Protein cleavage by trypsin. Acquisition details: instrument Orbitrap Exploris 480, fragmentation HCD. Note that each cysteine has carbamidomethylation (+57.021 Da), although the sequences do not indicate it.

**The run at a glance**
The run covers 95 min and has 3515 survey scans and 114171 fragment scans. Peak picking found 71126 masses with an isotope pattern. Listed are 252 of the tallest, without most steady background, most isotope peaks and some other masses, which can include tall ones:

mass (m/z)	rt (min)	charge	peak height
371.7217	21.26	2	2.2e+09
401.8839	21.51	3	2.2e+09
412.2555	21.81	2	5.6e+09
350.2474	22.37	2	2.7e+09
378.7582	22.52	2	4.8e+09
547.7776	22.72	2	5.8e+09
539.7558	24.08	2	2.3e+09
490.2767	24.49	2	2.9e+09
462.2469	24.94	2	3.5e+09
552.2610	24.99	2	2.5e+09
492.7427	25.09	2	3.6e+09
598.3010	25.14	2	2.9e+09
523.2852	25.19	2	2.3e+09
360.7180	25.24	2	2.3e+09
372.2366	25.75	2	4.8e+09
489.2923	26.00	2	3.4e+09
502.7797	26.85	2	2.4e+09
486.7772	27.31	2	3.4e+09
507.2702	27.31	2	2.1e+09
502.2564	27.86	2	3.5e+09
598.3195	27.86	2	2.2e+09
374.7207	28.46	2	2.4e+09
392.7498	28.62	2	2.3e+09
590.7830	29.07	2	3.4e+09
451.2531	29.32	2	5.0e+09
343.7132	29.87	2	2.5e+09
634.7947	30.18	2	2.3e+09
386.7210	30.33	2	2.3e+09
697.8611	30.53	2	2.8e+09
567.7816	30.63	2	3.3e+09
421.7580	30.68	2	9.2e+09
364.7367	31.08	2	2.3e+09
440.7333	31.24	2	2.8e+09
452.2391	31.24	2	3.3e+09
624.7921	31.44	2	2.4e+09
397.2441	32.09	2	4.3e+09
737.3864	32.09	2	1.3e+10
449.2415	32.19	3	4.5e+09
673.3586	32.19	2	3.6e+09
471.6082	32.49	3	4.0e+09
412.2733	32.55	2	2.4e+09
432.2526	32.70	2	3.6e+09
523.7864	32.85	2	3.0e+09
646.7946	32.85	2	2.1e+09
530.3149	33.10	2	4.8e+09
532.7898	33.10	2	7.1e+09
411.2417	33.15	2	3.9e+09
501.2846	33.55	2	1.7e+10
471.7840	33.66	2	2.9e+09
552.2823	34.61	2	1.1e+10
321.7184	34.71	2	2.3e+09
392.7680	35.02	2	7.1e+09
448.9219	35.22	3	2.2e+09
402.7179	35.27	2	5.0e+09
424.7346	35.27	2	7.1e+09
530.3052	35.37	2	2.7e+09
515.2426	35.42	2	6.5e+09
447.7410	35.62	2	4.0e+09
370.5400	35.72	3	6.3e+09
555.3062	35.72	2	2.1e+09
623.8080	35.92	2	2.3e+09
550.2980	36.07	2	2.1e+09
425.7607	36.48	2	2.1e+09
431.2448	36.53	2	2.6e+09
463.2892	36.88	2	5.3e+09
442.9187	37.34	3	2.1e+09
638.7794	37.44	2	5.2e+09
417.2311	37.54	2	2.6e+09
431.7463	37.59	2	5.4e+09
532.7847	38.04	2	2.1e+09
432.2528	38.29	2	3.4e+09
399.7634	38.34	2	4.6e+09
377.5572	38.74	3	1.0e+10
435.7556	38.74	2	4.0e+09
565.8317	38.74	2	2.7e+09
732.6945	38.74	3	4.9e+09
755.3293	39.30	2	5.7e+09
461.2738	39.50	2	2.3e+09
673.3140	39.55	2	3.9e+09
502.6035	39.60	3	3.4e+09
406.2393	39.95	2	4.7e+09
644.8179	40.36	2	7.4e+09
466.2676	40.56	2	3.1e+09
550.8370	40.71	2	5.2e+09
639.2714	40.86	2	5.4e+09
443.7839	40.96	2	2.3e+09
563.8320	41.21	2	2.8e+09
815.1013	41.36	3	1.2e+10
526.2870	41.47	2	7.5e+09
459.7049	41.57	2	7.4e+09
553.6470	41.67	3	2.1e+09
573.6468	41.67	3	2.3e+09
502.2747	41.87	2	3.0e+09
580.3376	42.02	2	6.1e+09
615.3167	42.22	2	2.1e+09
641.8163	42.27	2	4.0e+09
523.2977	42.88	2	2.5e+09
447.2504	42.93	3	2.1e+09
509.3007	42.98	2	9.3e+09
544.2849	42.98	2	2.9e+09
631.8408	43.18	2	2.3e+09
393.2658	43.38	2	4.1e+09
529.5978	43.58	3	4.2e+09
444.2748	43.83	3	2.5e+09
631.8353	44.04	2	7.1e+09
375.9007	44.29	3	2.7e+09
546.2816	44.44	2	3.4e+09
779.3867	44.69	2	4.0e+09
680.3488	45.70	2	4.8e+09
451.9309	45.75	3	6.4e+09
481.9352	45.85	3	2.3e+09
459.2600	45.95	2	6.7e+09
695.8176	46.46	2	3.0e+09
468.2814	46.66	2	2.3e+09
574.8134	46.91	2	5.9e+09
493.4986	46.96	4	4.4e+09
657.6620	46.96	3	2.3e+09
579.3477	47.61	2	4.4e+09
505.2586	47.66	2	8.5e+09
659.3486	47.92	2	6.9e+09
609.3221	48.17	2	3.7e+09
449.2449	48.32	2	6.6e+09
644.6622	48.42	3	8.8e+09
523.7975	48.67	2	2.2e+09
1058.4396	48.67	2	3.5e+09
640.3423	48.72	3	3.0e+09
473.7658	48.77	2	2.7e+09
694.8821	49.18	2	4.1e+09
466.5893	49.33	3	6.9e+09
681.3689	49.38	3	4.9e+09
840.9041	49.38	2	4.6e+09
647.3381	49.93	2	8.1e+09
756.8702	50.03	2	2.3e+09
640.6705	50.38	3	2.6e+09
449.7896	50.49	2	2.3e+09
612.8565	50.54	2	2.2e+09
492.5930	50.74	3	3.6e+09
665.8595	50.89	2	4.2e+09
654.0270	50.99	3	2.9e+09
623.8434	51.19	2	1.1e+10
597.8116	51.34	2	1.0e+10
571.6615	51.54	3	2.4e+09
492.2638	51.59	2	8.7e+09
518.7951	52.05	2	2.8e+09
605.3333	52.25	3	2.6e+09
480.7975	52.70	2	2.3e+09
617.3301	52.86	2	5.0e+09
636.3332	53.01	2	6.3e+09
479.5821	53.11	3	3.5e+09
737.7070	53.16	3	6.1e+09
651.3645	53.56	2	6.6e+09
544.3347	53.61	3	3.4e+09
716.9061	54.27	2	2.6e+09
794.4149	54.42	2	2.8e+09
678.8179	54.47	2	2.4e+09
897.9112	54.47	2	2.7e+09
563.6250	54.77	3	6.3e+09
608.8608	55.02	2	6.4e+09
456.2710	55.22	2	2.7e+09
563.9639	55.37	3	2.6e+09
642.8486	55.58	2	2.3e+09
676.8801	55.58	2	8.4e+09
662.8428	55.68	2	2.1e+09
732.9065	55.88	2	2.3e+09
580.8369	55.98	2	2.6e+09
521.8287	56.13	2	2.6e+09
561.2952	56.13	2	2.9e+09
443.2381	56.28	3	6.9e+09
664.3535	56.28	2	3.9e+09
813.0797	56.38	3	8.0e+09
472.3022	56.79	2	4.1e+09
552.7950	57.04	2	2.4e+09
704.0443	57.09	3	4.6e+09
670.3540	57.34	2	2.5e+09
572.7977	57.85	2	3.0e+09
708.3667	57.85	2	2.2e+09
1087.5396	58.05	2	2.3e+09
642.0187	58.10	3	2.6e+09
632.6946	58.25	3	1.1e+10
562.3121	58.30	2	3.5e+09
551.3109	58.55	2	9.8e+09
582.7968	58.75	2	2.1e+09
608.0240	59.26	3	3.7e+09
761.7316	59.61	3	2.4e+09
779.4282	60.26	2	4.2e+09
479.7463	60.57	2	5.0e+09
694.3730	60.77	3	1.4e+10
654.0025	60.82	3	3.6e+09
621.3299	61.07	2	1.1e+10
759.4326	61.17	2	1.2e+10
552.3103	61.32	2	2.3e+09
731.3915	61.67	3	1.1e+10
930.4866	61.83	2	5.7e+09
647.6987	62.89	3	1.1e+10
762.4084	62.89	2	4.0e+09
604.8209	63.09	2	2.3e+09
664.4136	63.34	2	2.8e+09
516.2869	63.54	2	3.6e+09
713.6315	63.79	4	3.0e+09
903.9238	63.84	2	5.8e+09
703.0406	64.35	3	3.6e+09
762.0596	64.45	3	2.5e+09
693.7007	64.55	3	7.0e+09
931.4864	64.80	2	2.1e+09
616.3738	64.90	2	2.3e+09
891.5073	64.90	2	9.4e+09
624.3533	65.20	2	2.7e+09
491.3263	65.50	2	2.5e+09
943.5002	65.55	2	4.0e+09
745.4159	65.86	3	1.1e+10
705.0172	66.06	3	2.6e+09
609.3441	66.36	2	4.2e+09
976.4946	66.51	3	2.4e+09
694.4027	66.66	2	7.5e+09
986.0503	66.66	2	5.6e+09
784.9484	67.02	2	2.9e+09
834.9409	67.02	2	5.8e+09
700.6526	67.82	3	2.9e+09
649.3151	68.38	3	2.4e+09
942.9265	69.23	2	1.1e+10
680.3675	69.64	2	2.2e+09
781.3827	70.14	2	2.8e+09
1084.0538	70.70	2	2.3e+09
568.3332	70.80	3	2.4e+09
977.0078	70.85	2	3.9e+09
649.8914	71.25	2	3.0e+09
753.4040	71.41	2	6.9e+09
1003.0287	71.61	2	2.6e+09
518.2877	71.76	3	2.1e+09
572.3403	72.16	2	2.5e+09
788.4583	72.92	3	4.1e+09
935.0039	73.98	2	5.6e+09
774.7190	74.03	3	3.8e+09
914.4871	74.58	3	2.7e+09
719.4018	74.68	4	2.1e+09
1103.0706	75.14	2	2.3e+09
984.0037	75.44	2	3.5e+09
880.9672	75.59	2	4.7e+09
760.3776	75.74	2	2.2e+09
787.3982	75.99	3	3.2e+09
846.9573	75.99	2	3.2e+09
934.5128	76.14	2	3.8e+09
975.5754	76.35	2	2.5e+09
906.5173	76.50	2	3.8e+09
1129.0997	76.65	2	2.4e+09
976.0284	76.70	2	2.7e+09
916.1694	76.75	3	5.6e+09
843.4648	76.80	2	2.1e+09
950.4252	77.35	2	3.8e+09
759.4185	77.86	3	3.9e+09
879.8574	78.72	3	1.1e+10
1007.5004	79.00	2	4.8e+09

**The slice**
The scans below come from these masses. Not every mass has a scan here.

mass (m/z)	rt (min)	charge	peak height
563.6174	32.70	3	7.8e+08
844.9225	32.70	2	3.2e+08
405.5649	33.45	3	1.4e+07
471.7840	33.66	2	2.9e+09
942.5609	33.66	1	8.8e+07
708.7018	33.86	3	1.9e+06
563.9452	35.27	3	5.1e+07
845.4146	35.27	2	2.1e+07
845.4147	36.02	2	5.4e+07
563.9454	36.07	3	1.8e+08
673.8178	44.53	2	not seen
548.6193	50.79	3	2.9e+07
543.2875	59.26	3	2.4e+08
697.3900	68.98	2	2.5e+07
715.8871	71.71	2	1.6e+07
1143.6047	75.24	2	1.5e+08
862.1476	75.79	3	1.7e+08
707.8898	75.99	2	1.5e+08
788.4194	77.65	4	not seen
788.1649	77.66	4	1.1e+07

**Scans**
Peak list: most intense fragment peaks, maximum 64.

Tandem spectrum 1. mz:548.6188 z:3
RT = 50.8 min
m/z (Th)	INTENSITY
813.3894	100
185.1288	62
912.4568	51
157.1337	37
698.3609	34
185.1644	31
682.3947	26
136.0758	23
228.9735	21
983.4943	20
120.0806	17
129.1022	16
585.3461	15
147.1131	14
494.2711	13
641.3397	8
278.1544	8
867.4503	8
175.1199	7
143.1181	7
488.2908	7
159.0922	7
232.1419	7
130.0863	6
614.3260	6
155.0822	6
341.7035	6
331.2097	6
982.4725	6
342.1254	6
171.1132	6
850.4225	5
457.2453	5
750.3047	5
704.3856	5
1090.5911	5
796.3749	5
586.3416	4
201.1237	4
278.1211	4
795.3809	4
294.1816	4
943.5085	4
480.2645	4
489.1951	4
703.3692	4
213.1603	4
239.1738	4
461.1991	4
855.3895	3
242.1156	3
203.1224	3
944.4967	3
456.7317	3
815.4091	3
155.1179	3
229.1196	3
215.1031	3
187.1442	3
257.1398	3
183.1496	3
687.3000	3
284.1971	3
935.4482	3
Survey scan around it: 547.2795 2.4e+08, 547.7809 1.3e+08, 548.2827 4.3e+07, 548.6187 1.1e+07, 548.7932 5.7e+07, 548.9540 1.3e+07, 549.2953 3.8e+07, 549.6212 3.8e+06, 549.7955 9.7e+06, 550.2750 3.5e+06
Fragment annotation: [(147.1131, "y1 +K"), (278.1544, "y2 +M"), (488.2908, "y4 +PL"), (585.3461, "y5 +P"), (682.3947, "y6 +P"), (341.7035, "y6^2"), (943.5085, "y8 +FN"), (1090.5911, "y9 +F"), (614.3260, "y10^2 +H"), (213.1603, "b2 +VI"), (129.1022, "y1-18"), (130.0863, "y1-17"), (185.1644, "a2"), (342.1254, "int. GM[+15.9949]H"), (489.1951, "int. GM[+15.9949]HF"), (120.0806, "immonium F")]
Top candidate: VIGM[+15.9949]HFFNPPPLMK 0.99

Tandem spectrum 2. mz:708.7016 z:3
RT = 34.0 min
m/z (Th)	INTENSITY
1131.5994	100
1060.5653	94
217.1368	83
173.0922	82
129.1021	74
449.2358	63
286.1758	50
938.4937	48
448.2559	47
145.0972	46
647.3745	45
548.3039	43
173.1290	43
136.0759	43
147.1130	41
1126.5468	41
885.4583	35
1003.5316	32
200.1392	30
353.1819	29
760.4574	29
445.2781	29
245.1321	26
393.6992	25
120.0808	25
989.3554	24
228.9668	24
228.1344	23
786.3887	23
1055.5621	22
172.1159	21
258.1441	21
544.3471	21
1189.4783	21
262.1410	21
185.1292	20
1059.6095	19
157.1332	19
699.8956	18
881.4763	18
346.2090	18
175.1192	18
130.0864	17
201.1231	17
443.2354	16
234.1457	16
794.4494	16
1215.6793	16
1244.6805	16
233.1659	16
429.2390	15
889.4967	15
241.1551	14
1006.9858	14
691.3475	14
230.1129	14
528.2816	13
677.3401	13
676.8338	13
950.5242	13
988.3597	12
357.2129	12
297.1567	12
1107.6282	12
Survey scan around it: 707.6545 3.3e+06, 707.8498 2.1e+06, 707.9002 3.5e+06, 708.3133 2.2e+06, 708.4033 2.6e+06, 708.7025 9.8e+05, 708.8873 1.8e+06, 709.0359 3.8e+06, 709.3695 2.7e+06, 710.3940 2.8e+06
Fragment annotation: [(147.1130, "y1 +K"), (346.2090, "y3 +QA"), (445.2781, "y4 +V"), (544.3471, "y5 +V"), (794.4494, "y7 +SY"), (1126.5468, "y11"), (786.3887, "b6"), (393.6992, "b6^2"), (885.4583, "b7 +V"), (443.2354, "b7^2"), (1055.5621, "b9 +LG"), (528.2816, "b9^2"), (129.1021, "y1-18"), (130.0864, "y1-17"), (200.1392, "y2-18"), (201.1231, "y2-17"), (136.0759, "immonium Y")]
Top candidate: KHYQTQVLGM[+15.9949]GASYVVQAK 0.99

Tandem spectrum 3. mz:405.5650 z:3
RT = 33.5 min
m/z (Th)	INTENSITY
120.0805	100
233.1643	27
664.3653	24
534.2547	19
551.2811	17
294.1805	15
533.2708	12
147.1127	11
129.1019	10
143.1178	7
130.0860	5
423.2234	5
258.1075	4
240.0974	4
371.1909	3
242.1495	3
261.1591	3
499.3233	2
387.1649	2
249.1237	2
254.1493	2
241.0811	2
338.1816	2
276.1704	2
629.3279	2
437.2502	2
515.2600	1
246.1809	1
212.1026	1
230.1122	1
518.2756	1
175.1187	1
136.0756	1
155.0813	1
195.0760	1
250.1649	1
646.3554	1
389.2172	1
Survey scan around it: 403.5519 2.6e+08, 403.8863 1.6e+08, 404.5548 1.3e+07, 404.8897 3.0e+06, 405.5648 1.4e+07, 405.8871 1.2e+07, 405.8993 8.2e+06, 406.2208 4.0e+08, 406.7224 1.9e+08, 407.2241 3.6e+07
Fragment annotation: no assignments
Top candidate: unknown

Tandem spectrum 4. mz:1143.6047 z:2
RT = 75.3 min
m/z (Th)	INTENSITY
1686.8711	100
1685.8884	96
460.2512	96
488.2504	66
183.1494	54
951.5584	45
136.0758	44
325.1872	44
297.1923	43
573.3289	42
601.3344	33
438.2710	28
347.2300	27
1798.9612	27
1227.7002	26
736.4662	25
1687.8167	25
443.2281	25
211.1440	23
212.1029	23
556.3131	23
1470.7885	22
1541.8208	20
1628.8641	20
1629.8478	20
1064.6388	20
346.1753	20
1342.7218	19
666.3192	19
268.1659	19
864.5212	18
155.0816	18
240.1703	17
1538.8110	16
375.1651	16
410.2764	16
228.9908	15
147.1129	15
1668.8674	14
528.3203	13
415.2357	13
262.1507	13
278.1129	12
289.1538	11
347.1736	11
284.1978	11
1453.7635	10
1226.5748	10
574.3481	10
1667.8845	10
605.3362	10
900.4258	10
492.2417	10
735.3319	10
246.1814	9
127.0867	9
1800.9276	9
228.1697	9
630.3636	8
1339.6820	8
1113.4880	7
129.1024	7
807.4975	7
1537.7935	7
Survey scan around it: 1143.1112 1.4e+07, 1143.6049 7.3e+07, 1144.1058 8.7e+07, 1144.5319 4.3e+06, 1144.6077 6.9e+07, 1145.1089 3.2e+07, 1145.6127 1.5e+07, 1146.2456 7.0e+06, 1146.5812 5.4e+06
Fragment annotation: [(147.1129, "y1 +K"), (246.1814, "y2 +V"), (347.2300, "y3 +T"), (736.4662, "y6 +YLL"), (807.4975, "y7 +A"), (864.5212, "y8 +G"), (951.5584, "y9 +S"), (1064.6388, "y10 +I"), (1227.7002, "y11 +Y"), (1342.7218, "y12 +D"), (1470.7885, "y13 +Q"), (1541.8208, "y14 +A"), (1628.8641, "y15 +S"), (1685.8884, "y16 +G"), (1798.9612, "y17 +I"), (278.1129, "b3 +YGG"), (375.1651, "b4 +P"), (488.2504, "b5 +I"), (601.3344, "b6 +I"), (129.1024, "y1-18"), (228.1697, "y2-18"), (1453.7635, "y13-17"), (1668.8674, "y16-17"), (347.1736, "a4"), (127.0867, "int. GP-28"), (155.0816, "int. GP"), (183.1494, "int. PI-28"), (211.1440, "int. PI"), (212.1029, "int. GGP"), (268.1659, "int. GPI"), (284.1978, "int. IIG"), (325.1872, "int. GGPI"), (136.0758, "immonium Y")]
Top candidate: YGGPIIGSAQDYISGAYLLTVK 0.99

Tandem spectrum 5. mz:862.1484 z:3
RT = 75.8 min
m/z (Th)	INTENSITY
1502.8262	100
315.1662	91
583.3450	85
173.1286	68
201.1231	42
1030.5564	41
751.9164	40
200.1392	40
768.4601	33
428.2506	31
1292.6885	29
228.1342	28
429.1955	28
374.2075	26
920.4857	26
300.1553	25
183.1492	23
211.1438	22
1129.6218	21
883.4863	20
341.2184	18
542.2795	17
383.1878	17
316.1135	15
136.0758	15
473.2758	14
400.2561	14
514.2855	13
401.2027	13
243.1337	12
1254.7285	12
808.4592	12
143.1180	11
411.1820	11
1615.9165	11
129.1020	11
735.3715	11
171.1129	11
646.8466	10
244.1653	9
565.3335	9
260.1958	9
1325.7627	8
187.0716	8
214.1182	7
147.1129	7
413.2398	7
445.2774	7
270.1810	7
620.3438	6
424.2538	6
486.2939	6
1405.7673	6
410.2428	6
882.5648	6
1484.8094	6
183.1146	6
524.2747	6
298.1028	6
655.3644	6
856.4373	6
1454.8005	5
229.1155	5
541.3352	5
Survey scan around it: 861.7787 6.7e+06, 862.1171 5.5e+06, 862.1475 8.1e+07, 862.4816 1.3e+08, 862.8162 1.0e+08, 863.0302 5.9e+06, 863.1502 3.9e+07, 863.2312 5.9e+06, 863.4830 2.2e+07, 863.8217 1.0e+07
Fragment annotation: [(147.1129, "y1 +K"), (260.1958, "y2 +L"), (486.2939, "y4 +PE"), (583.3450, "y5 +P"), (768.4601, "y7 +GK"), (883.4863, "y8 +D"), (1030.5564, "y9 +F"), (1129.6218, "y10 +V"), (1292.6885, "y11 +Y"), (646.8466, "y11^2"), (1405.7673, "y12 +I"), (1502.8262, "y13 +P"), (751.9164, "y13^2"), (1615.9165, "y14 +I"), (808.4592, "y14^2"), (201.1231, "b2 +TV"), (315.1662, "b3 +N"), (428.2506, "b4 +L"), (541.3352, "b5 +L"), (856.4373, "b8 +EEG"), (129.1020, "y1-18"), (565.3335, "y5-18"), (1484.8094, "y13-18"), (183.1146, "b2-18"), (410.2428, "b4-18"), (173.1286, "a2"), (400.2561, "a4"), (143.1180, "int. GI-28"), (171.1129, "int. GI"), (183.1492, "int. IP-28"), (187.0716, "int. EG"), (200.1392, "int. NL-28"), (211.1438, "int. IP"), (214.1182, "int. VN"), (228.1342, "int. NL"), (243.1337, "int. LE"), (298.1028, "int. EEG-18"), (300.1553, "int. EGI"), (316.1135, "int. EEG"), (341.2184, "int. NLL"), (374.2075, "int. PIY"), (413.2398, "int. EGII"), (429.1955, "int. LEEG"), (473.2758, "int. PIYV"), (620.3438, "int. PIYVF"), (735.3715, "int. PIYVFD"), (136.0758, "immonium Y")]
Top candidate: TVNLLEEGIIPIYVFDGKPPELK 0.99

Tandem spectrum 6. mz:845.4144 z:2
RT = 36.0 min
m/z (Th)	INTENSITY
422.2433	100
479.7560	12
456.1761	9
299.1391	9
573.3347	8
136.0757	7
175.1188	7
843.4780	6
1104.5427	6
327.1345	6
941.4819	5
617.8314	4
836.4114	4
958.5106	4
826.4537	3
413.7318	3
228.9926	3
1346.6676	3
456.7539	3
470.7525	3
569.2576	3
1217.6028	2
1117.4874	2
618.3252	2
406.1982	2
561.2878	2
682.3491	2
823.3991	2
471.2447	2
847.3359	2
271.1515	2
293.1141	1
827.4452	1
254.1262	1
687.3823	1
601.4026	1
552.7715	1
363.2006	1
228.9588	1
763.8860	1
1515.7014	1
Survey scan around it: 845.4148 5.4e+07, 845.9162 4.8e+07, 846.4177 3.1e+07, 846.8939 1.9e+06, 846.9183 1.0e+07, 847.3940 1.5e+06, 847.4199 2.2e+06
Fragment annotation: [(175.1188, "y1 +R"), (363.2006, "y3 +ST"), (573.3347, "y5 +PI"), (843.4780, "y7 +NR"), (422.2433, "y7^2"), (958.5106, "y8 +N[+0.9840]"), (479.7560, "y8^2"), (561.2878, "y9^2 +Y"), (617.8314, "y10^2 +L"), (682.3491, "y11^2 +E"), (763.8860, "y12^2 +Y"), (327.1345, "b2 +YY"), (456.1761, "b3 +E"), (569.2576, "b4 +L"), (847.3359, "b6 +YN[+0.9840]"), (1117.4874, "b8 +NR"), (1515.7014, "b12"), (826.4537, "y7-17"), (413.7318, "y7-17^2"), (941.4819, "y8-17"), (470.7525, "y8-18^2"), (471.2447, "y8-17^2"), (1104.5427, "y9-17"), (552.7715, "y9-17^2"), (1346.6676, "y11-17"), (299.1391, "a2"), (836.4114, "parent-18^2"), (271.1515, "int. NR"), (293.1141, "int. YE"), (406.1982, "int. YEL"), (136.0757, "immonium Y")]
Top candidate: YYELYN[+0.9840]NRPISTR 0.99

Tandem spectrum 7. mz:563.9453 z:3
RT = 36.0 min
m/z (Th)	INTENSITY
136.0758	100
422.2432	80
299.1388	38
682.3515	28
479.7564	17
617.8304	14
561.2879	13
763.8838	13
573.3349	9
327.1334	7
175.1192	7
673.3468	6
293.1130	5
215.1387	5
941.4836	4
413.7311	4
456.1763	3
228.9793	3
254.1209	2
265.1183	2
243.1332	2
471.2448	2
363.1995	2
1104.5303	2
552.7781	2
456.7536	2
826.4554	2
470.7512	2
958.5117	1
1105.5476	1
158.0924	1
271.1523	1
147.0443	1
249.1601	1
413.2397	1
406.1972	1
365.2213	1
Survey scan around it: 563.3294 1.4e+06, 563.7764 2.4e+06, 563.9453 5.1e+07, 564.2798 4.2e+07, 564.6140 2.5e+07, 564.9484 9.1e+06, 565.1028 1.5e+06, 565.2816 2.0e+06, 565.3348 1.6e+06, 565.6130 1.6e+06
The same neutral mass as scan 6, in a different charge state and at about the same time. The peaks in common include that scan's y5, y7^2, y8, y8^2, y9^2, y10^2, y11^2 and y12^2.
Fragment annotation: [(175.1192, "y1 +R"), (363.1995, "y3 +ST"), (573.3349, "y5 +PI"), (365.2213, "y6^2 +R"), (422.2432, "y7^2 +N"), (958.5117, "y8 +N[+0.9840]"), (479.7564, "y8^2"), (561.2879, "y9^2 +Y"), (617.8304, "y10^2 +L"), (682.3515, "y11^2 +E"), (763.8838, "y12^2 +Y"), (327.1334, "b2 +YY"), (456.1763, "b3 +E"), (158.0924, "y1-17"), (826.4554, "y7-17"), (413.2397, "y7-18^2"), (413.7311, "y7-17^2"), (941.4836, "y8-17"), (470.7512, "y8-18^2"), (471.2448, "y8-17^2"), (552.7781, "y9-17^2"), (673.3468, "y11-18^2"), (299.1388, "a2"), (215.1387, "int. EL-28"), (243.1332, "int. EL"), (265.1183, "int. YE-28"), (271.1523, "int. NR"), (293.1130, "int. YE"), (406.1972, "int. YEL"), (136.0758, "immonium Y")]
Top candidate: YYELYN[+0.9840]NRPISTR 0.98

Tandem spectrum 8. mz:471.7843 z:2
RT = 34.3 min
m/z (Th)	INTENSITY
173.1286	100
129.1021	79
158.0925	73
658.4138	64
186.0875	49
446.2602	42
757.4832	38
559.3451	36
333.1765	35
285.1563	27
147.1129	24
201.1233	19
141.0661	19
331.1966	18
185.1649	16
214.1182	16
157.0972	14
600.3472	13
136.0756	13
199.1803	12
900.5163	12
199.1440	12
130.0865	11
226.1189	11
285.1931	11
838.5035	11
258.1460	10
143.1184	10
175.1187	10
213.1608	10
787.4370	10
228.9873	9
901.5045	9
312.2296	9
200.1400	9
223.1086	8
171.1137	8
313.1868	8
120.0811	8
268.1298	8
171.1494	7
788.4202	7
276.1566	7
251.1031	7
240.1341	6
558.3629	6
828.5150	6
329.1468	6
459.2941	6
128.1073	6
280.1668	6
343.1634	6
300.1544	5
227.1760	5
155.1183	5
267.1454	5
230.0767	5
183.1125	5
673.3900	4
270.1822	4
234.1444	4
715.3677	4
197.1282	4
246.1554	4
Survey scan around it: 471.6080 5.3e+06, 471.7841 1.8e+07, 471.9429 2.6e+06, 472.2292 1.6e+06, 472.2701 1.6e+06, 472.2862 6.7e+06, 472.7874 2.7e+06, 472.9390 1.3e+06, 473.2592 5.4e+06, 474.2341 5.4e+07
Fragment annotation: [(147.1129, "y1 +K"), (276.1566, "y2 +E"), (333.1765, "y3 +G"), (446.2602, "y4 +L"), (559.3451, "y5 +I"), (658.4138, "y6 +V"), (757.4832, "y7 +V"), (828.5150, "y8 +A"), (186.0875, "b2 +NA"), (285.1563, "b3 +V"), (129.1021, "y1-18"), (130.0865, "y1-17"), (258.1460, "y2-18"), (267.1454, "b3-18"), (268.1298, "b3-17"), (158.0925, "a2"), (143.1184, "int. AV-28"), (171.1137, "int. AV"), (171.1494, "int. VV-28"), (185.1649, "int. VI-28"), (199.1440, "int. VV"), (199.1803, "int. IL-28"), (213.1608, "int. VI"), (227.1760, "int. IL"), (270.1822, "int. AVV"), (300.1544, "int. LGE"), (312.2296, "int. VVI")]
Top candidate: NAVVILGEK 0.99
Likely co-fragmented peptide: TVGVGVINDVKPSK/3 at m/z 471.61, with b2 201.1233, y2 234.1444, y3 331.1966, y4 459.2941, y5 558.3629, y6 673.3900, y7 787.4370, y8 900.5163

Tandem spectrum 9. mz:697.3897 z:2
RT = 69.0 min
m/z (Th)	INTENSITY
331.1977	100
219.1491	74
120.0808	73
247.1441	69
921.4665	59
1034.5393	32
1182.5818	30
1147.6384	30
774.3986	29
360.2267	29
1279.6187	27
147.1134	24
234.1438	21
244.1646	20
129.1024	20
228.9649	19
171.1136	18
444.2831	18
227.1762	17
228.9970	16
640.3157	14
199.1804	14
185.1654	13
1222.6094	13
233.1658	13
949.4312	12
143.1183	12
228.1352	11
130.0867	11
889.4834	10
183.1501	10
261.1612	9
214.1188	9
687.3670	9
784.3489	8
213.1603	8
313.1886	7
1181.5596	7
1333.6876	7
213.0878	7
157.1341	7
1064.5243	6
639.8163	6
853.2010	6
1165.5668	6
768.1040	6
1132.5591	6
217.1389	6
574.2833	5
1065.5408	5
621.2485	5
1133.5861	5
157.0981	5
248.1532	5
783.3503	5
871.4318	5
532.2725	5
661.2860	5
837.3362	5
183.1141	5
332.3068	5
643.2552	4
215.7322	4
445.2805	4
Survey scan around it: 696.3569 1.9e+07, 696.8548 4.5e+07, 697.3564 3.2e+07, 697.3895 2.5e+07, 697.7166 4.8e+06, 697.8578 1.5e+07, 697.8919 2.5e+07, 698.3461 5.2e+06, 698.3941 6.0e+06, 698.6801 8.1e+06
Fragment annotation: [(147.1134, "y1 +K"), (244.1646, "y2 +P"), (331.1977, "y3 +S"), (574.2833, "y5 +NE"), (687.3670, "y6 +L"), (774.3986, "y7 +S"), (921.4665, "y8 +F"), (1147.6384, "y10 +IL"), (247.1441, "b2 +FV"), (360.2267, "b3 +I"), (129.1024, "y1-18"), (130.0867, "y1-17"), (313.1886, "y3-18"), (1133.5861, "b10-17"), (219.1491, "a2"), (185.1654, "int. VI-28"), (199.1804, "int. IL-28"), (213.1603, "int. VI"), (227.1762, "int. IL"), (228.1352, "int. LN"), (233.1658, "int. LF-28"), (261.1612, "int. LF"), (120.0808, "immonium F")]
Top candidate: FVILFSLNESPK 0.99

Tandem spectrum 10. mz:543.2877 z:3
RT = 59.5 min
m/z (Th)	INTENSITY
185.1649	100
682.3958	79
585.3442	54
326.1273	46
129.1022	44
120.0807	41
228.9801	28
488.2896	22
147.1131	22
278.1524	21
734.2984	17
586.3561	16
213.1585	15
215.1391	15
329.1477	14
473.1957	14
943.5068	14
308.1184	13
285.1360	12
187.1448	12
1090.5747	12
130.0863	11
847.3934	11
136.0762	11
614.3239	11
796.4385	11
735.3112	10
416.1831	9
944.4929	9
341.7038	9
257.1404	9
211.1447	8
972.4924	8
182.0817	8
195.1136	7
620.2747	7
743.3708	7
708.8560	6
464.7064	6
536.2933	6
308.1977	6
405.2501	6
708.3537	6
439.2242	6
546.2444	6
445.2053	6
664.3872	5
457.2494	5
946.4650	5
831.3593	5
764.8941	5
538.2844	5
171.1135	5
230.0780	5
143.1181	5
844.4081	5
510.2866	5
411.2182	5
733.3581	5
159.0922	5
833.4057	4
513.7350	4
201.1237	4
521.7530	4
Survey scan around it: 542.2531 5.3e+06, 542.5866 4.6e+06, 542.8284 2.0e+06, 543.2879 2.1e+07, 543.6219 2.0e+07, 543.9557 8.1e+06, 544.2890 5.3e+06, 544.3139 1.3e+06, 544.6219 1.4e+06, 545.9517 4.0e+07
Compared with scan 1, this peptide measures about 15.99 Da lighter. Shared peaks include scan 1's y2, y4, y5, y6, y6^2, y8, y9 and y10^2.
Fragment annotation: [(147.1131, "y1 +K"), (278.1524, "y2 +M"), (488.2896, "y4 +PL"), (585.3442, "y5 +P"), (682.3958, "y6 +P"), (341.7038, "y6^2"), (796.4385, "y7 +N"), (943.5068, "y8 +F"), (1090.5747, "y9 +F"), (614.3239, "y10^2 +H"), (708.3537, "y12^2 +GM"), (764.8941, "y13^2 +I"), (213.1585, "b2 +VI"), (538.2844, "b5 +GMH"), (946.4650, "b8 +FFN"), (129.1022, "y1-18"), (130.0863, "y1-17"), (185.1649, "a2"), (510.2866, "a5"), (143.1181, "int. IG-28"), (171.1135, "int. IG"), (195.1136, "int. PP"), (211.1447, "int. PL"), (257.1404, "int. HF-28"), (285.1360, "int. HF"), (308.1977, "int. PPL"), (326.1273, "int. GMH"), (405.2501, "int. PPPL"), (473.1957, "int. GMHF"), (536.2933, "int. PPPLM"), (546.2444, "int. HFFN"), (120.0807, "immonium F"), (708.8560, "y12^2 isotope")]
Top candidate: VIGMHFFNPPPLMK 0.99

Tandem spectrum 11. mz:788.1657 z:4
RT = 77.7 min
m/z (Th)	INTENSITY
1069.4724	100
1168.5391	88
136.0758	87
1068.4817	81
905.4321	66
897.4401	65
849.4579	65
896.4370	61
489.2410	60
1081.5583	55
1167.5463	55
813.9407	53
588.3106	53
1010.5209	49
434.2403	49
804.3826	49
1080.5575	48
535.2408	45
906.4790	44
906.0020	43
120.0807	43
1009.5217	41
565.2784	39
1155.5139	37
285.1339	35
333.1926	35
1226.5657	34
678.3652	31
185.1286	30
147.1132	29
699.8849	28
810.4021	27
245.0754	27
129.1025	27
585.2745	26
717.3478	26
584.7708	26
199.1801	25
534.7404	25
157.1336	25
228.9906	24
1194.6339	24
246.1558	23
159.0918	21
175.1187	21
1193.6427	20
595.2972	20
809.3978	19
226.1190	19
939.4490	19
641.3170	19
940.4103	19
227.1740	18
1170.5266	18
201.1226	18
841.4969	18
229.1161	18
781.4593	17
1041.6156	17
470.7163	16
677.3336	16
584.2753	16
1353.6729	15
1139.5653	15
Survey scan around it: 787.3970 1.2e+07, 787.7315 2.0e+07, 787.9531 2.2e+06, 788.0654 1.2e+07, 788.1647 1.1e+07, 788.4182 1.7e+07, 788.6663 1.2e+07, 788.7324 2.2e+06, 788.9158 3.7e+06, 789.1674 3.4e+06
Fragment annotation: [(175.1187, "y1 +R"), (246.1558, "y2 +A"), (489.2410, "y5 +GGE"), (588.3106, "y6 +V"), (717.3478, "y7 +E"), (804.3826, "y8 +S"), (905.4321, "y9 +T"), (1226.5657, "y12 +ASY"), (781.4593, "b7"), (1041.6156, "b9 +IF"), (699.8849, "b12^2 +IDE"), (813.9407, "b14^2 +LD"), (849.4579, "b15^2 +A"), (906.0020, "b16^2 +L"), (120.0807, "immonium F"), (136.0758, "immonium Y")]
Top candidate: KENKPAIIFIDELDALLASYTSEVGGEAR 0.99
Likely co-fragmented peptide: FHPNVTQDEVIALSMIMTWK/3 at m/z 787.39, with y1 147.1132, b2 285.1339, y2 333.1926, y3 434.2403, y4 565.2784, b5 595.2972, y5 678.3652, y7 896.4370, y8 1009.5217, y9 1080.5575, b10 1167.5463, y10 1193.6427

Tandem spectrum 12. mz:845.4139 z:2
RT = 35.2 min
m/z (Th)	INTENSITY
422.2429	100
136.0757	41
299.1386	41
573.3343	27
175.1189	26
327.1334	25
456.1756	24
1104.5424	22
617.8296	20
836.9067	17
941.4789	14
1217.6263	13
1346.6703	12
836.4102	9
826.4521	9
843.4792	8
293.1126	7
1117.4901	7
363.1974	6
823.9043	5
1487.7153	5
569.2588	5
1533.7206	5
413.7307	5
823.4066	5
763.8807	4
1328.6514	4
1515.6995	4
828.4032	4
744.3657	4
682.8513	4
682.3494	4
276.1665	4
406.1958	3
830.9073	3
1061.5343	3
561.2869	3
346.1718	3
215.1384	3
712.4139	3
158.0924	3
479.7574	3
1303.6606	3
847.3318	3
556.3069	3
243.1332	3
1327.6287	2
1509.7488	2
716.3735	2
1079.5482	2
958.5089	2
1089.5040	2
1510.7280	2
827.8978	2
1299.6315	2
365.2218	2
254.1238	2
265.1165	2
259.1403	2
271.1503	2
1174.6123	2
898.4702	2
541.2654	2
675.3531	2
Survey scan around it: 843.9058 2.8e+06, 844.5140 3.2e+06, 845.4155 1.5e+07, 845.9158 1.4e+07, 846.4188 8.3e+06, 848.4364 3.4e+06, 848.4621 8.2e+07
The same neutral mass as scan 7, at another charge. The peaks in common include scan 7's y6^2, y7^2, y8, y8^2, y9^2, y10^2, y11^2 and y12^2.
Fragment annotation: [(175.1189, "y1 +R"), (276.1665, "y2 +T"), (363.1974, "y3 +S"), (573.3343, "y5 +PI"), (365.2218, "y6^2 +R"), (843.4792, "y7 +N"), (422.2429, "y7^2"), (958.5089, "y8 +N[+0.9840]"), (479.7574, "y8^2"), (561.2869, "y9^2 +Y"), (617.8296, "y10^2 +L"), (682.3494, "y11^2 +E"), (763.8807, "y12^2 +Y"), (327.1334, "b2 +YY"), (456.1756, "b3 +E"), (569.2588, "b4 +L"), (1117.4901, "b8"), (1327.6287, "b10 +PI"), (1515.6995, "b12 +ST"), (158.0924, "y1-17"), (259.1403, "y2-17"), (346.1718, "y3-17"), (556.3069, "y5-17"), (712.4139, "y6-17"), (826.4521, "y7-17"), (413.7307, "y7-17^2"), (941.4789, "y8-17"), (1104.5424, "y9-17"), (1217.6263, "y10-17"), (1346.6703, "y11-17"), (299.1386, "a2"), (541.2654, "a4"), (1089.5040, "a8"), (1299.6315, "a10"), (1487.7153, "a12"), (836.4102, "parent-18^2"), (836.9067, "parent-17^2"), (215.1384, "int. EL-28"), (243.1332, "int. EL"), (265.1165, "int. YE-28"), (271.1503, "int. NR"), (293.1126, "int. YE"), (406.1958, "int. YEL"), (136.0757, "immonium Y"), (682.8513, "y11^2 isotope")]
Top candidate: YYELYN[+0.9840]NRPISTR 0.99

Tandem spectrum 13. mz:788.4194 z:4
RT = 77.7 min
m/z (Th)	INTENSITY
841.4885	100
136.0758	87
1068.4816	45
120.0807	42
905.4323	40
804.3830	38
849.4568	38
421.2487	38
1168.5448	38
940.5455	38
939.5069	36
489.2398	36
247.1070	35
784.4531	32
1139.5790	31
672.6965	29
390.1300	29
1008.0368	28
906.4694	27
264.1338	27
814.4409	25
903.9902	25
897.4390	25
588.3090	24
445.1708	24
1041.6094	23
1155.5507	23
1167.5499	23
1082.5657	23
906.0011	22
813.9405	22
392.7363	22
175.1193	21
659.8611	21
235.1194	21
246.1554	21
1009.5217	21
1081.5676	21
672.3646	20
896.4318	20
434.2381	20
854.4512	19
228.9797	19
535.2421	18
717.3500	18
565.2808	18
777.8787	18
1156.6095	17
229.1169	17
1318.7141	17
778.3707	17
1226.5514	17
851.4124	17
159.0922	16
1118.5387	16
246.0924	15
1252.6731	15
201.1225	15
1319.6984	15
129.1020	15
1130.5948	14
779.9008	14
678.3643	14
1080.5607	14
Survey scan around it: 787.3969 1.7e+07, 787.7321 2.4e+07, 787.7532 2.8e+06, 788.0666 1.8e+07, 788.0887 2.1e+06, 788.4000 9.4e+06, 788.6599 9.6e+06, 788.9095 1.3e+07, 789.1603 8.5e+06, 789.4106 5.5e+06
Fragment annotation: [(175.1193, "y1 +R"), (246.1554, "y2 +A"), (489.2398, "y5 +GGE"), (588.3090, "y6 +V"), (717.3500, "y7 +E"), (804.3830, "y8 +S"), (905.4323, "y9 +T"), (1068.4816, "y10 +Y"), (1226.5514, "y12 +AS"), (1041.6094, "b9"), (813.9405, "b14^2"), (849.4568, "b15^2 +A"), (906.0011, "b16^2 +L"), (120.0807, "immonium F"), (136.0758, "immonium Y"), (814.4409, "b14^2 isotope")]
Top candidate: KENKPAIIFIDELDALLASYTSEVGGEAR with an M+1 precursor 0.90

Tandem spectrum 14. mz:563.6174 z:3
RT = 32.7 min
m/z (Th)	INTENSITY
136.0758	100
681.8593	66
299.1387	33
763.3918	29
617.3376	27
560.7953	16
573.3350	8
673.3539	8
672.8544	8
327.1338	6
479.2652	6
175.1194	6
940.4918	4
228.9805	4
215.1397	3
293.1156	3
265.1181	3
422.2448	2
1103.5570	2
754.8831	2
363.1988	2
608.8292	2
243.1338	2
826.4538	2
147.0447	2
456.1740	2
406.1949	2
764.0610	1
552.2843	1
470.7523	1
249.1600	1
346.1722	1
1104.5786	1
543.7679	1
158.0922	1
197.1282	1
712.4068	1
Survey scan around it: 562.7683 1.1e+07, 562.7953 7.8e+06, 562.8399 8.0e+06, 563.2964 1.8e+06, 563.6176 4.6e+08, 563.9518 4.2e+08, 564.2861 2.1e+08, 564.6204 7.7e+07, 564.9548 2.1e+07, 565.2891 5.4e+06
Compared with scan 12, this peptide measures about 0.98 Da lighter. The peaks in common include that scan's b2, b3, y1, y3, y5 and y7^2. Shifted by that mass, divided by the ion's charge: scan 12's y8^2 to 479.2652, y9^2 to 560.7953, y10^2 to 617.3376, y11^2 to 681.8593, y12^2 to 763.3918.
Fragment annotation: [(175.1194, "y1 +R"), (363.1988, "y3 +ST"), (573.3350, "y5 +PI"), (422.2448, "y7^2 +NR"), (479.2652, "y8^2 +N"), (560.7953, "y9^2 +Y"), (617.3376, "y10^2 +L"), (681.8593, "y11^2 +E"), (763.3918, "y12^2 +Y"), (327.1338, "b2 +YY"), (456.1740, "b3 +E"), (158.0922, "y1-17"), (346.1722, "y3-17"), (712.4068, "y6-17"), (826.4538, "y7-17"), (940.4918, "y8-17"), (470.7523, "y8-17^2"), (1103.5570, "y9-17"), (552.2843, "y9-17^2"), (608.8292, "y10-17^2"), (672.8544, "y11-18^2"), (754.8831, "y12-17^2"), (299.1387, "a2"), (215.1397, "int. EL-28"), (243.1338, "int. EL"), (265.1181, "int. YE-28"), (293.1156, "int. YE"), (406.1949, "int. YEL"), (136.0758, "immonium Y"), (673.3539, "y11-18^2 isotope")]
Top candidate: YYELYNNRPISTR 0.99

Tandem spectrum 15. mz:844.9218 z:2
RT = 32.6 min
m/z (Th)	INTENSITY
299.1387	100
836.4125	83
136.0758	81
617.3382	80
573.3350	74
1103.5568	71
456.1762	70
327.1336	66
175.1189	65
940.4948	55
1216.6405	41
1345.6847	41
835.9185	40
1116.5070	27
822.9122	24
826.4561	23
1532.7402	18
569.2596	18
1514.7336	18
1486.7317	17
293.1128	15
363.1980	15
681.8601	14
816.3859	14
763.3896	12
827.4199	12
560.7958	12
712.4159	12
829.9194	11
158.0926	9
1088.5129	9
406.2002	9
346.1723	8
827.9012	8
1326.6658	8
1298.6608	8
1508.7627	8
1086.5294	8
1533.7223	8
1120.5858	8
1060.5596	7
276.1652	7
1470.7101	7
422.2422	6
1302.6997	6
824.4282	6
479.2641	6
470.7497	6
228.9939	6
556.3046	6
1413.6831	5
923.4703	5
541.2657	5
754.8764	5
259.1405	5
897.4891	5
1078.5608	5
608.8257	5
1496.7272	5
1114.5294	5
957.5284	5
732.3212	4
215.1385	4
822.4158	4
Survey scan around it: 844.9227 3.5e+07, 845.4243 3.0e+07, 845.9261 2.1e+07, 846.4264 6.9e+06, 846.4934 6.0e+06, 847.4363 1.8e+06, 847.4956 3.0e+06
Same neutral mass as scan 14, in a different charge state and at about the same time. The peaks in common include scan 14's y3, y5, y7^2, y8^2, y9^2, y10^2, y11^2 and y12^2.
Fragment annotation: [(175.1189, "y1 +R"), (276.1652, "y2 +T"), (363.1980, "y3 +S"), (573.3350, "y5 +PI"), (422.2422, "y7^2 +NR"), (957.5284, "y8 +N"), (479.2641, "y8^2"), (1120.5858, "y9 +Y"), (560.7958, "y9^2"), (617.3382, "y10^2 +L"), (681.8601, "y11^2 +E"), (763.3896, "y12^2 +Y"), (327.1336, "b2 +YY"), (456.1762, "b3 +E"), (569.2596, "b4 +L"), (732.3212, "b5 +Y"), (1116.5070, "b8 +NNR"), (1413.6831, "b11 +PIS"), (1514.7336, "b12 +T"), (158.0926, "y1-17"), (259.1405, "y2-17"), (346.1723, "y3-17"), (556.3046, "y5-17"), (712.4159, "y6-17"), (826.4561, "y7-17"), (940.4948, "y8-17"), (470.7497, "y8-17^2"), (1103.5568, "y9-17"), (1216.6405, "y10-17"), (608.8257, "y10-17^2"), (1345.6847, "y11-17"), (754.8764, "y12-17^2"), (1496.7272, "b12-18"), (299.1387, "a2"), (541.2657, "a4"), (1088.5129, "a8"), (1486.7317, "a12"), (835.9185, "parent-18^2"), (836.4125, "parent-17^2"), (293.1128, "int. YE"), (406.2002, "int. YEL"), (136.0758, "immonium Y")]
Top candidate: YYELYNNRPISTR 0.99

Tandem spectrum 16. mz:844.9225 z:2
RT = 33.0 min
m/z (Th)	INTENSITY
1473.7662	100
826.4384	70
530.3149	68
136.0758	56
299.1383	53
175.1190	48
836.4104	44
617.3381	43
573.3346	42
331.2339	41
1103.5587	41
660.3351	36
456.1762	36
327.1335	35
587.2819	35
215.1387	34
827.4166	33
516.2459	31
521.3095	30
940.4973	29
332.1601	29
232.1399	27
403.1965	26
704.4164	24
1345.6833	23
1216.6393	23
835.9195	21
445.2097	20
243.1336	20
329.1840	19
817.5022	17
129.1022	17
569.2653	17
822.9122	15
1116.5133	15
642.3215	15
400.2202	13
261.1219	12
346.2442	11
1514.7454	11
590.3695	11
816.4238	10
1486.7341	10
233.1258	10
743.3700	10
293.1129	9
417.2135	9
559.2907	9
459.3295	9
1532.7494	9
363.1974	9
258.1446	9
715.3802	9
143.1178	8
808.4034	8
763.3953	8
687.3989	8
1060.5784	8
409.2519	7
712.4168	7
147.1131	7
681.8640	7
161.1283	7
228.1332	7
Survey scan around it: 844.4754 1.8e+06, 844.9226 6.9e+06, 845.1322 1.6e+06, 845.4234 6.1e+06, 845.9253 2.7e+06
The same neutral mass as scan 14, in a different charge state and at about the same time. Shared peaks include that scan's b2, b3, y1, y3, y5, y10^2, y11^2 and y12^2.
Fragment annotation: [(175.1190, "y1 +R"), (363.1974, "y3 +ST"), (573.3346, "y5 +PI"), (617.3381, "y10^2"), (681.8640, "y11^2 +E"), (763.3953, "y12^2 +Y"), (327.1335, "b2 +YY"), (456.1762, "b3 +E"), (569.2653, "b4 +L"), (1116.5133, "b8"), (1514.7454, "b12"), (712.4168, "y6-17"), (940.4973, "y8-17"), (1103.5587, "y9-17"), (1216.6393, "y10-17"), (1345.6833, "y11-17"), (299.1383, "a2"), (1486.7341, "a12"), (835.9195, "parent-18^2"), (836.4104, "parent-17^2"), (215.1387, "int. EL-28"), (243.1336, "int. EL"), (293.1129, "int. YE"), (136.0758, "immonium Y")]
Top candidate: YYELYNNRPISTR 0.99

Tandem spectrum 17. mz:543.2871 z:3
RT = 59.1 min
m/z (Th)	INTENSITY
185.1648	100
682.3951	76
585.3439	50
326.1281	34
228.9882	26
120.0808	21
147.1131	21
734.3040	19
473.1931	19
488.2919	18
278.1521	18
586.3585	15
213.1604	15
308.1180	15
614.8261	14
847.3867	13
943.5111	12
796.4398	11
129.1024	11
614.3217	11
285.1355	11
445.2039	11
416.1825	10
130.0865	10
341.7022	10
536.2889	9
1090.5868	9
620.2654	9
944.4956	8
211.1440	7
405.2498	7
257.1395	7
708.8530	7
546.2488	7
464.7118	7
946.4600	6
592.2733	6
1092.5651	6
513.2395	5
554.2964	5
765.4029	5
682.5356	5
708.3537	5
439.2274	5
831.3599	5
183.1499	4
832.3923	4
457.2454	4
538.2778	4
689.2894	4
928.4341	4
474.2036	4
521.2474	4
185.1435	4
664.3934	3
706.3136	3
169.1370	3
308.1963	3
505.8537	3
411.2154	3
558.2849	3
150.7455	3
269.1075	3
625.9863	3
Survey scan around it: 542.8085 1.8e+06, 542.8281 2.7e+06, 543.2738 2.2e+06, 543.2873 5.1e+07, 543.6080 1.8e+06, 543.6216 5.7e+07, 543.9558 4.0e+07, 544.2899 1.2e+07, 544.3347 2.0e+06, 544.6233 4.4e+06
Same precursor as scan 10 and at about the same time. The peaks in common include scan 10's y5, y6, y6^2, y7, y8, y9, y10^2 and y12^2.
Fragment annotation: [(147.1131, "y1 +K"), (278.1521, "y2 +M"), (488.2919, "y4 +PL"), (585.3439, "y5 +P"), (682.3951, "y6 +P"), (341.7022, "y6^2"), (796.4398, "y7 +N"), (943.5111, "y8 +F"), (1090.5868, "y9 +F"), (614.3217, "y10^2 +H"), (708.3537, "y12^2 +GM"), (213.1604, "b2 +VI"), (538.2778, "b5 +GMH"), (946.4600, "b8 +FFN"), (129.1024, "y1-18"), (130.0865, "y1-17"), (185.1648, "a2"), (183.1499, "int. PL-28"), (211.1440, "int. PL"), (257.1395, "int. HF-28"), (269.1075, "int. MH"), (285.1355, "int. HF"), (308.1963, "int. PPL"), (326.1281, "int. GMH"), (405.2498, "int. PPPL"), (536.2889, "int. PPPLM"), (546.2488, "int. HFFN"), (120.0808, "immonium F"), (614.8261, "y10^2 isotope"), (708.8530, "y12^2 isotope")]
Top candidate: VIGMHFFNPPPLMK 0.99

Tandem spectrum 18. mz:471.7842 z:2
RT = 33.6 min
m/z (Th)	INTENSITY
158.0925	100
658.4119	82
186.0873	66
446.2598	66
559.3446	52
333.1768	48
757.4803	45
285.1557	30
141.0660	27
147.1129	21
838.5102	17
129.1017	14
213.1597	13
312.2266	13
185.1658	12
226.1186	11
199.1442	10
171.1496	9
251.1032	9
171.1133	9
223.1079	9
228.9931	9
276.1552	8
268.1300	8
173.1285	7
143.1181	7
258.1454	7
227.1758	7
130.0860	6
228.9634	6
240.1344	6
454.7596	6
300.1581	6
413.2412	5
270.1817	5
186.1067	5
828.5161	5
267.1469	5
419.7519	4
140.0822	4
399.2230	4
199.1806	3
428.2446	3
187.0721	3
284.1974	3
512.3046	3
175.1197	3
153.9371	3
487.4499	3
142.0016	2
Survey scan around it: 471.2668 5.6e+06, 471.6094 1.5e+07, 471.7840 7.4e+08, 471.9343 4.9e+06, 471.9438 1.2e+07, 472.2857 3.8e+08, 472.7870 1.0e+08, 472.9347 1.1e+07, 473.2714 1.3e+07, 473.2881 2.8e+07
The same precursor as scan 8. Recurring here: that scan's y1, y2, y3, y4, y5, y6, y7 and y8.
Fragment annotation: [(147.1129, "y1 +K"), (276.1552, "y2 +E"), (333.1768, "y3 +G"), (446.2598, "y4 +L"), (559.3446, "y5 +I"), (658.4119, "y6 +V"), (757.4803, "y7 +V"), (828.5161, "y8 +A"), (186.0873, "b2 +NA"), (285.1557, "b3 +V"), (129.1017, "y1-18"), (130.0860, "y1-17"), (258.1454, "y2-18"), (267.1469, "b3-18"), (268.1300, "b3-17"), (158.0925, "a2"), (143.1181, "int. AV-28"), (171.1133, "int. AV"), (171.1496, "int. VV-28"), (185.1658, "int. VI-28"), (187.0721, "int. GE"), (199.1442, "int. VV"), (199.1806, "int. IL-28"), (213.1597, "int. VI"), (227.1758, "int. IL"), (270.1817, "int. AVV"), (284.1974, "int. ILG"), (312.2266, "int. VVI"), (413.2412, "int. ILGE")]
Top candidate: NAVVILGEK 0.99

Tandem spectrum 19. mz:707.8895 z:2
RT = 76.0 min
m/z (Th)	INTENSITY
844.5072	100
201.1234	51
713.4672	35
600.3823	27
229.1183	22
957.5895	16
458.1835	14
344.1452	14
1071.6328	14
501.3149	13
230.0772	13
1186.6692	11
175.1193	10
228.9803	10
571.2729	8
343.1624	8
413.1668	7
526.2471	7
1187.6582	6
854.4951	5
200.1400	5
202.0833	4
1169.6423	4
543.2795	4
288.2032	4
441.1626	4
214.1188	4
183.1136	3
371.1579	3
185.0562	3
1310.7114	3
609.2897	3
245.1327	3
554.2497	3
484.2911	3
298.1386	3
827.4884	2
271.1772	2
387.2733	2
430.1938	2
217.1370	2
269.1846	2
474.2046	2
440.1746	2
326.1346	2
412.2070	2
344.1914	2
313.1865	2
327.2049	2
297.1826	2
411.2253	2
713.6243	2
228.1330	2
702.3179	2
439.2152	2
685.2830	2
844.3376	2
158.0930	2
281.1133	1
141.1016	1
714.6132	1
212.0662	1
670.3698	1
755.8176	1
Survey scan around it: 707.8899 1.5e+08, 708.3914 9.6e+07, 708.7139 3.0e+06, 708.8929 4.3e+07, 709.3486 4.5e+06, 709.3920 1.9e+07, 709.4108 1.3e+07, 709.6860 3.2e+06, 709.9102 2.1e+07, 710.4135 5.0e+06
Fragment annotation: [(175.1193, "y1 +R"), (288.2032, "y2 +L"), (387.2733, "y3 +V"), (501.3149, "y4 +N"), (600.3823, "y5 +V"), (713.4672, "y6 +I"), (844.5072, "y7 +M"), (957.5895, "y8 +I"), (1071.6328, "y9 +N"), (1186.6692, "y10 +D"), (229.1183, "b2 +DL"), (344.1452, "b3 +D"), (458.1835, "b4 +N"), (571.2729, "b5 +I"), (702.3179, "b6 +M"), (158.0930, "y1-17"), (271.1772, "y2-17"), (484.2911, "y4-17"), (827.4884, "y7-17"), (1169.6423, "y10-17"), (326.1346, "b3-18"), (440.1746, "b4-18"), (441.1626, "b4-17"), (554.2497, "b5-17"), (685.2830, "b6-17"), (201.1234, "a2"), (430.1938, "a4"), (543.2795, "a5"), (200.1400, "int. NI-28"), (202.0833, "int. DN-28"), (214.1188, "int. VN"), (217.1370, "int. IM-28"), (228.1330, "int. NI"), (230.0772, "int. DN"), (245.1327, "int. IM"), (313.1865, "int. VNV"), (327.2049, "int. IVN"), (343.1624, "int. LDN"), (474.2046, "int. DNIM")]
Top candidate: DLDNIMIVNVLR 0.99

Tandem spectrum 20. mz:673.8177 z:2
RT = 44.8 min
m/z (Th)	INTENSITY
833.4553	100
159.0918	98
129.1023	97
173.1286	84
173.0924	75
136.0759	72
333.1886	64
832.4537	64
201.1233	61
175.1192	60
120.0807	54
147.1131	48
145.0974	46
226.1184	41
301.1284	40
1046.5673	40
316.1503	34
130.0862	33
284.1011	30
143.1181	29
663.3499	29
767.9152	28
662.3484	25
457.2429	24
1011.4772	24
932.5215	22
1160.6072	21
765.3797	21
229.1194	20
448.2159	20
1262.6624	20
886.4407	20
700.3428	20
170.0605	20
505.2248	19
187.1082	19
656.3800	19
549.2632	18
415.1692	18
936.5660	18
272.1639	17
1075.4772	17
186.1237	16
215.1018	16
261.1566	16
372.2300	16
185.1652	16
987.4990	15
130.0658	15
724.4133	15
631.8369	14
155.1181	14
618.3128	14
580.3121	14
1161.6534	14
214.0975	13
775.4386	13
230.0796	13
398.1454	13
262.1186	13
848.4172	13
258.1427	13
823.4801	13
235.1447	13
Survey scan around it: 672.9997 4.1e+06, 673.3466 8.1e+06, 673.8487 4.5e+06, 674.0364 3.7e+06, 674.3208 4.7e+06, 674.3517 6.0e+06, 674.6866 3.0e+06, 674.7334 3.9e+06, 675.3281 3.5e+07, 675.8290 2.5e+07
Fragment annotation: [(147.1131, "y1 +K"), (261.1566, "y2 +N"), (618.3128, "y5 +VEE"), (765.3797, "y6 +F"), (1075.4772, "y8 +YM[+15.9949]"), (173.0924, "b2 +TA"), (272.1639, "b3 +V"), (129.1023, "y1-18"), (130.0862, "y1-17"), (848.4172, "y7-64"), (1011.4772, "y8-64"), (145.0974, "a2"), (120.0807, "immonium F"), (136.0759, "immonium Y")]
Top candidate: TAVYM[+15.9949]FVEENK 0.99

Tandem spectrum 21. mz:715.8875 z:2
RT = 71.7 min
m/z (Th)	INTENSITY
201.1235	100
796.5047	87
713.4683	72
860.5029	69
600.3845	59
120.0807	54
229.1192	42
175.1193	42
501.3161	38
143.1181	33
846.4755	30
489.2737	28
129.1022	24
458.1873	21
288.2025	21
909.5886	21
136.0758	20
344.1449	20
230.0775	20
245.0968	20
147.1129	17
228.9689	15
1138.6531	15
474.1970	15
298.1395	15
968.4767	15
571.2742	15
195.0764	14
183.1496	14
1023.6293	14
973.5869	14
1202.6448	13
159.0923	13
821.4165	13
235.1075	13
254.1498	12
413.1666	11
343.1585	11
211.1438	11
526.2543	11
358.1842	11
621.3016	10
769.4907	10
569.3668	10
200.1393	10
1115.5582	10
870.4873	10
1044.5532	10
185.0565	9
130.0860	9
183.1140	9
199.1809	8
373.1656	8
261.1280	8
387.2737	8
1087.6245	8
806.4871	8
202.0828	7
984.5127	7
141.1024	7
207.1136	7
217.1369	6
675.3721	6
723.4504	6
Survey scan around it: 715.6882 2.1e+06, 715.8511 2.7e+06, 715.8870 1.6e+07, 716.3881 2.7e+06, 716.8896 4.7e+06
Against scan 19, this peptide measures about 16.00 Da heavier. Recurring here: that scan's b4, b5, y1, y2, y3, y4, y5 and y6. Moved by the same mass: scan 19's y7 to 860.5029, y8 to 973.5869, y9 to 1087.6245, y10 to 1202.6448.
Fragment annotation: [(175.1193, "y1 +R"), (288.2025, "y2 +L"), (387.2737, "y3 +V"), (501.3161, "y4 +N"), (600.3845, "y5 +V"), (713.4683, "y6 +I"), (860.5029, "y7 +M[+15.9949]"), (973.5869, "y8 +I"), (1087.6245, "y9 +N"), (1202.6448, "y10 +D"), (229.1192, "b2 +DL"), (344.1449, "b3 +D"), (458.1873, "b4 +N"), (571.2742, "b5 +I"), (796.5047, "y7-64"), (909.5886, "y8-64"), (1023.6293, "y9-64"), (1138.6531, "y10-64"), (201.1235, "a2"), (202.0828, "int. DN-28"), (230.0775, "int. DN"), (261.1280, "int. IM[+15.9949]")]
Top candidate: DLDNIM[+15.9949]IVNVLR 0.99

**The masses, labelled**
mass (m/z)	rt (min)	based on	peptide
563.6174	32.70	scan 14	YYELYNNRPISTR
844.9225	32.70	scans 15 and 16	YYELYNNRPISTR
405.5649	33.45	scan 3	unknown
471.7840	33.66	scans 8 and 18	NAVVILGEK
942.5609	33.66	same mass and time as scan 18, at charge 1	NAVVILGEK
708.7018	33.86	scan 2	KHYQTQVLGM[+15.9949]GASYVVQAK
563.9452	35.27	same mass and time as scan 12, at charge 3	YYELYN[+0.9840]NRPISTR
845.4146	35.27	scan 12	YYELYN[+0.9840]NRPISTR
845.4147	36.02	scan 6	YYELYN[+0.9840]NRPISTR
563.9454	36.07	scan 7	YYELYN[+0.9840]NRPISTR
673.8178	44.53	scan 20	TAVYM[+15.9949]FVEENK
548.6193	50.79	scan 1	VIGM[+15.9949]HFFNPPPLMK
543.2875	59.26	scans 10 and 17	VIGMHFFNPPPLMK
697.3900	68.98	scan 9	FVILFSLNESPK
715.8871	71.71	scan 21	DLDNIM[+15.9949]IVNVLR
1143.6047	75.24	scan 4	YGGPIIGSAQDYISGAYLLTVK
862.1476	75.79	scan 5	TVNLLEEGIIPIYVFDGKPPELK
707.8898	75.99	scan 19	DLDNIMIVNVLR
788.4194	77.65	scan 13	KENKPAIIFIDELDALLASYTSEVGGEAR with an M+1 precursor
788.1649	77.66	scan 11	KENKPAIIFIDELDALLASYTSEVGGEAR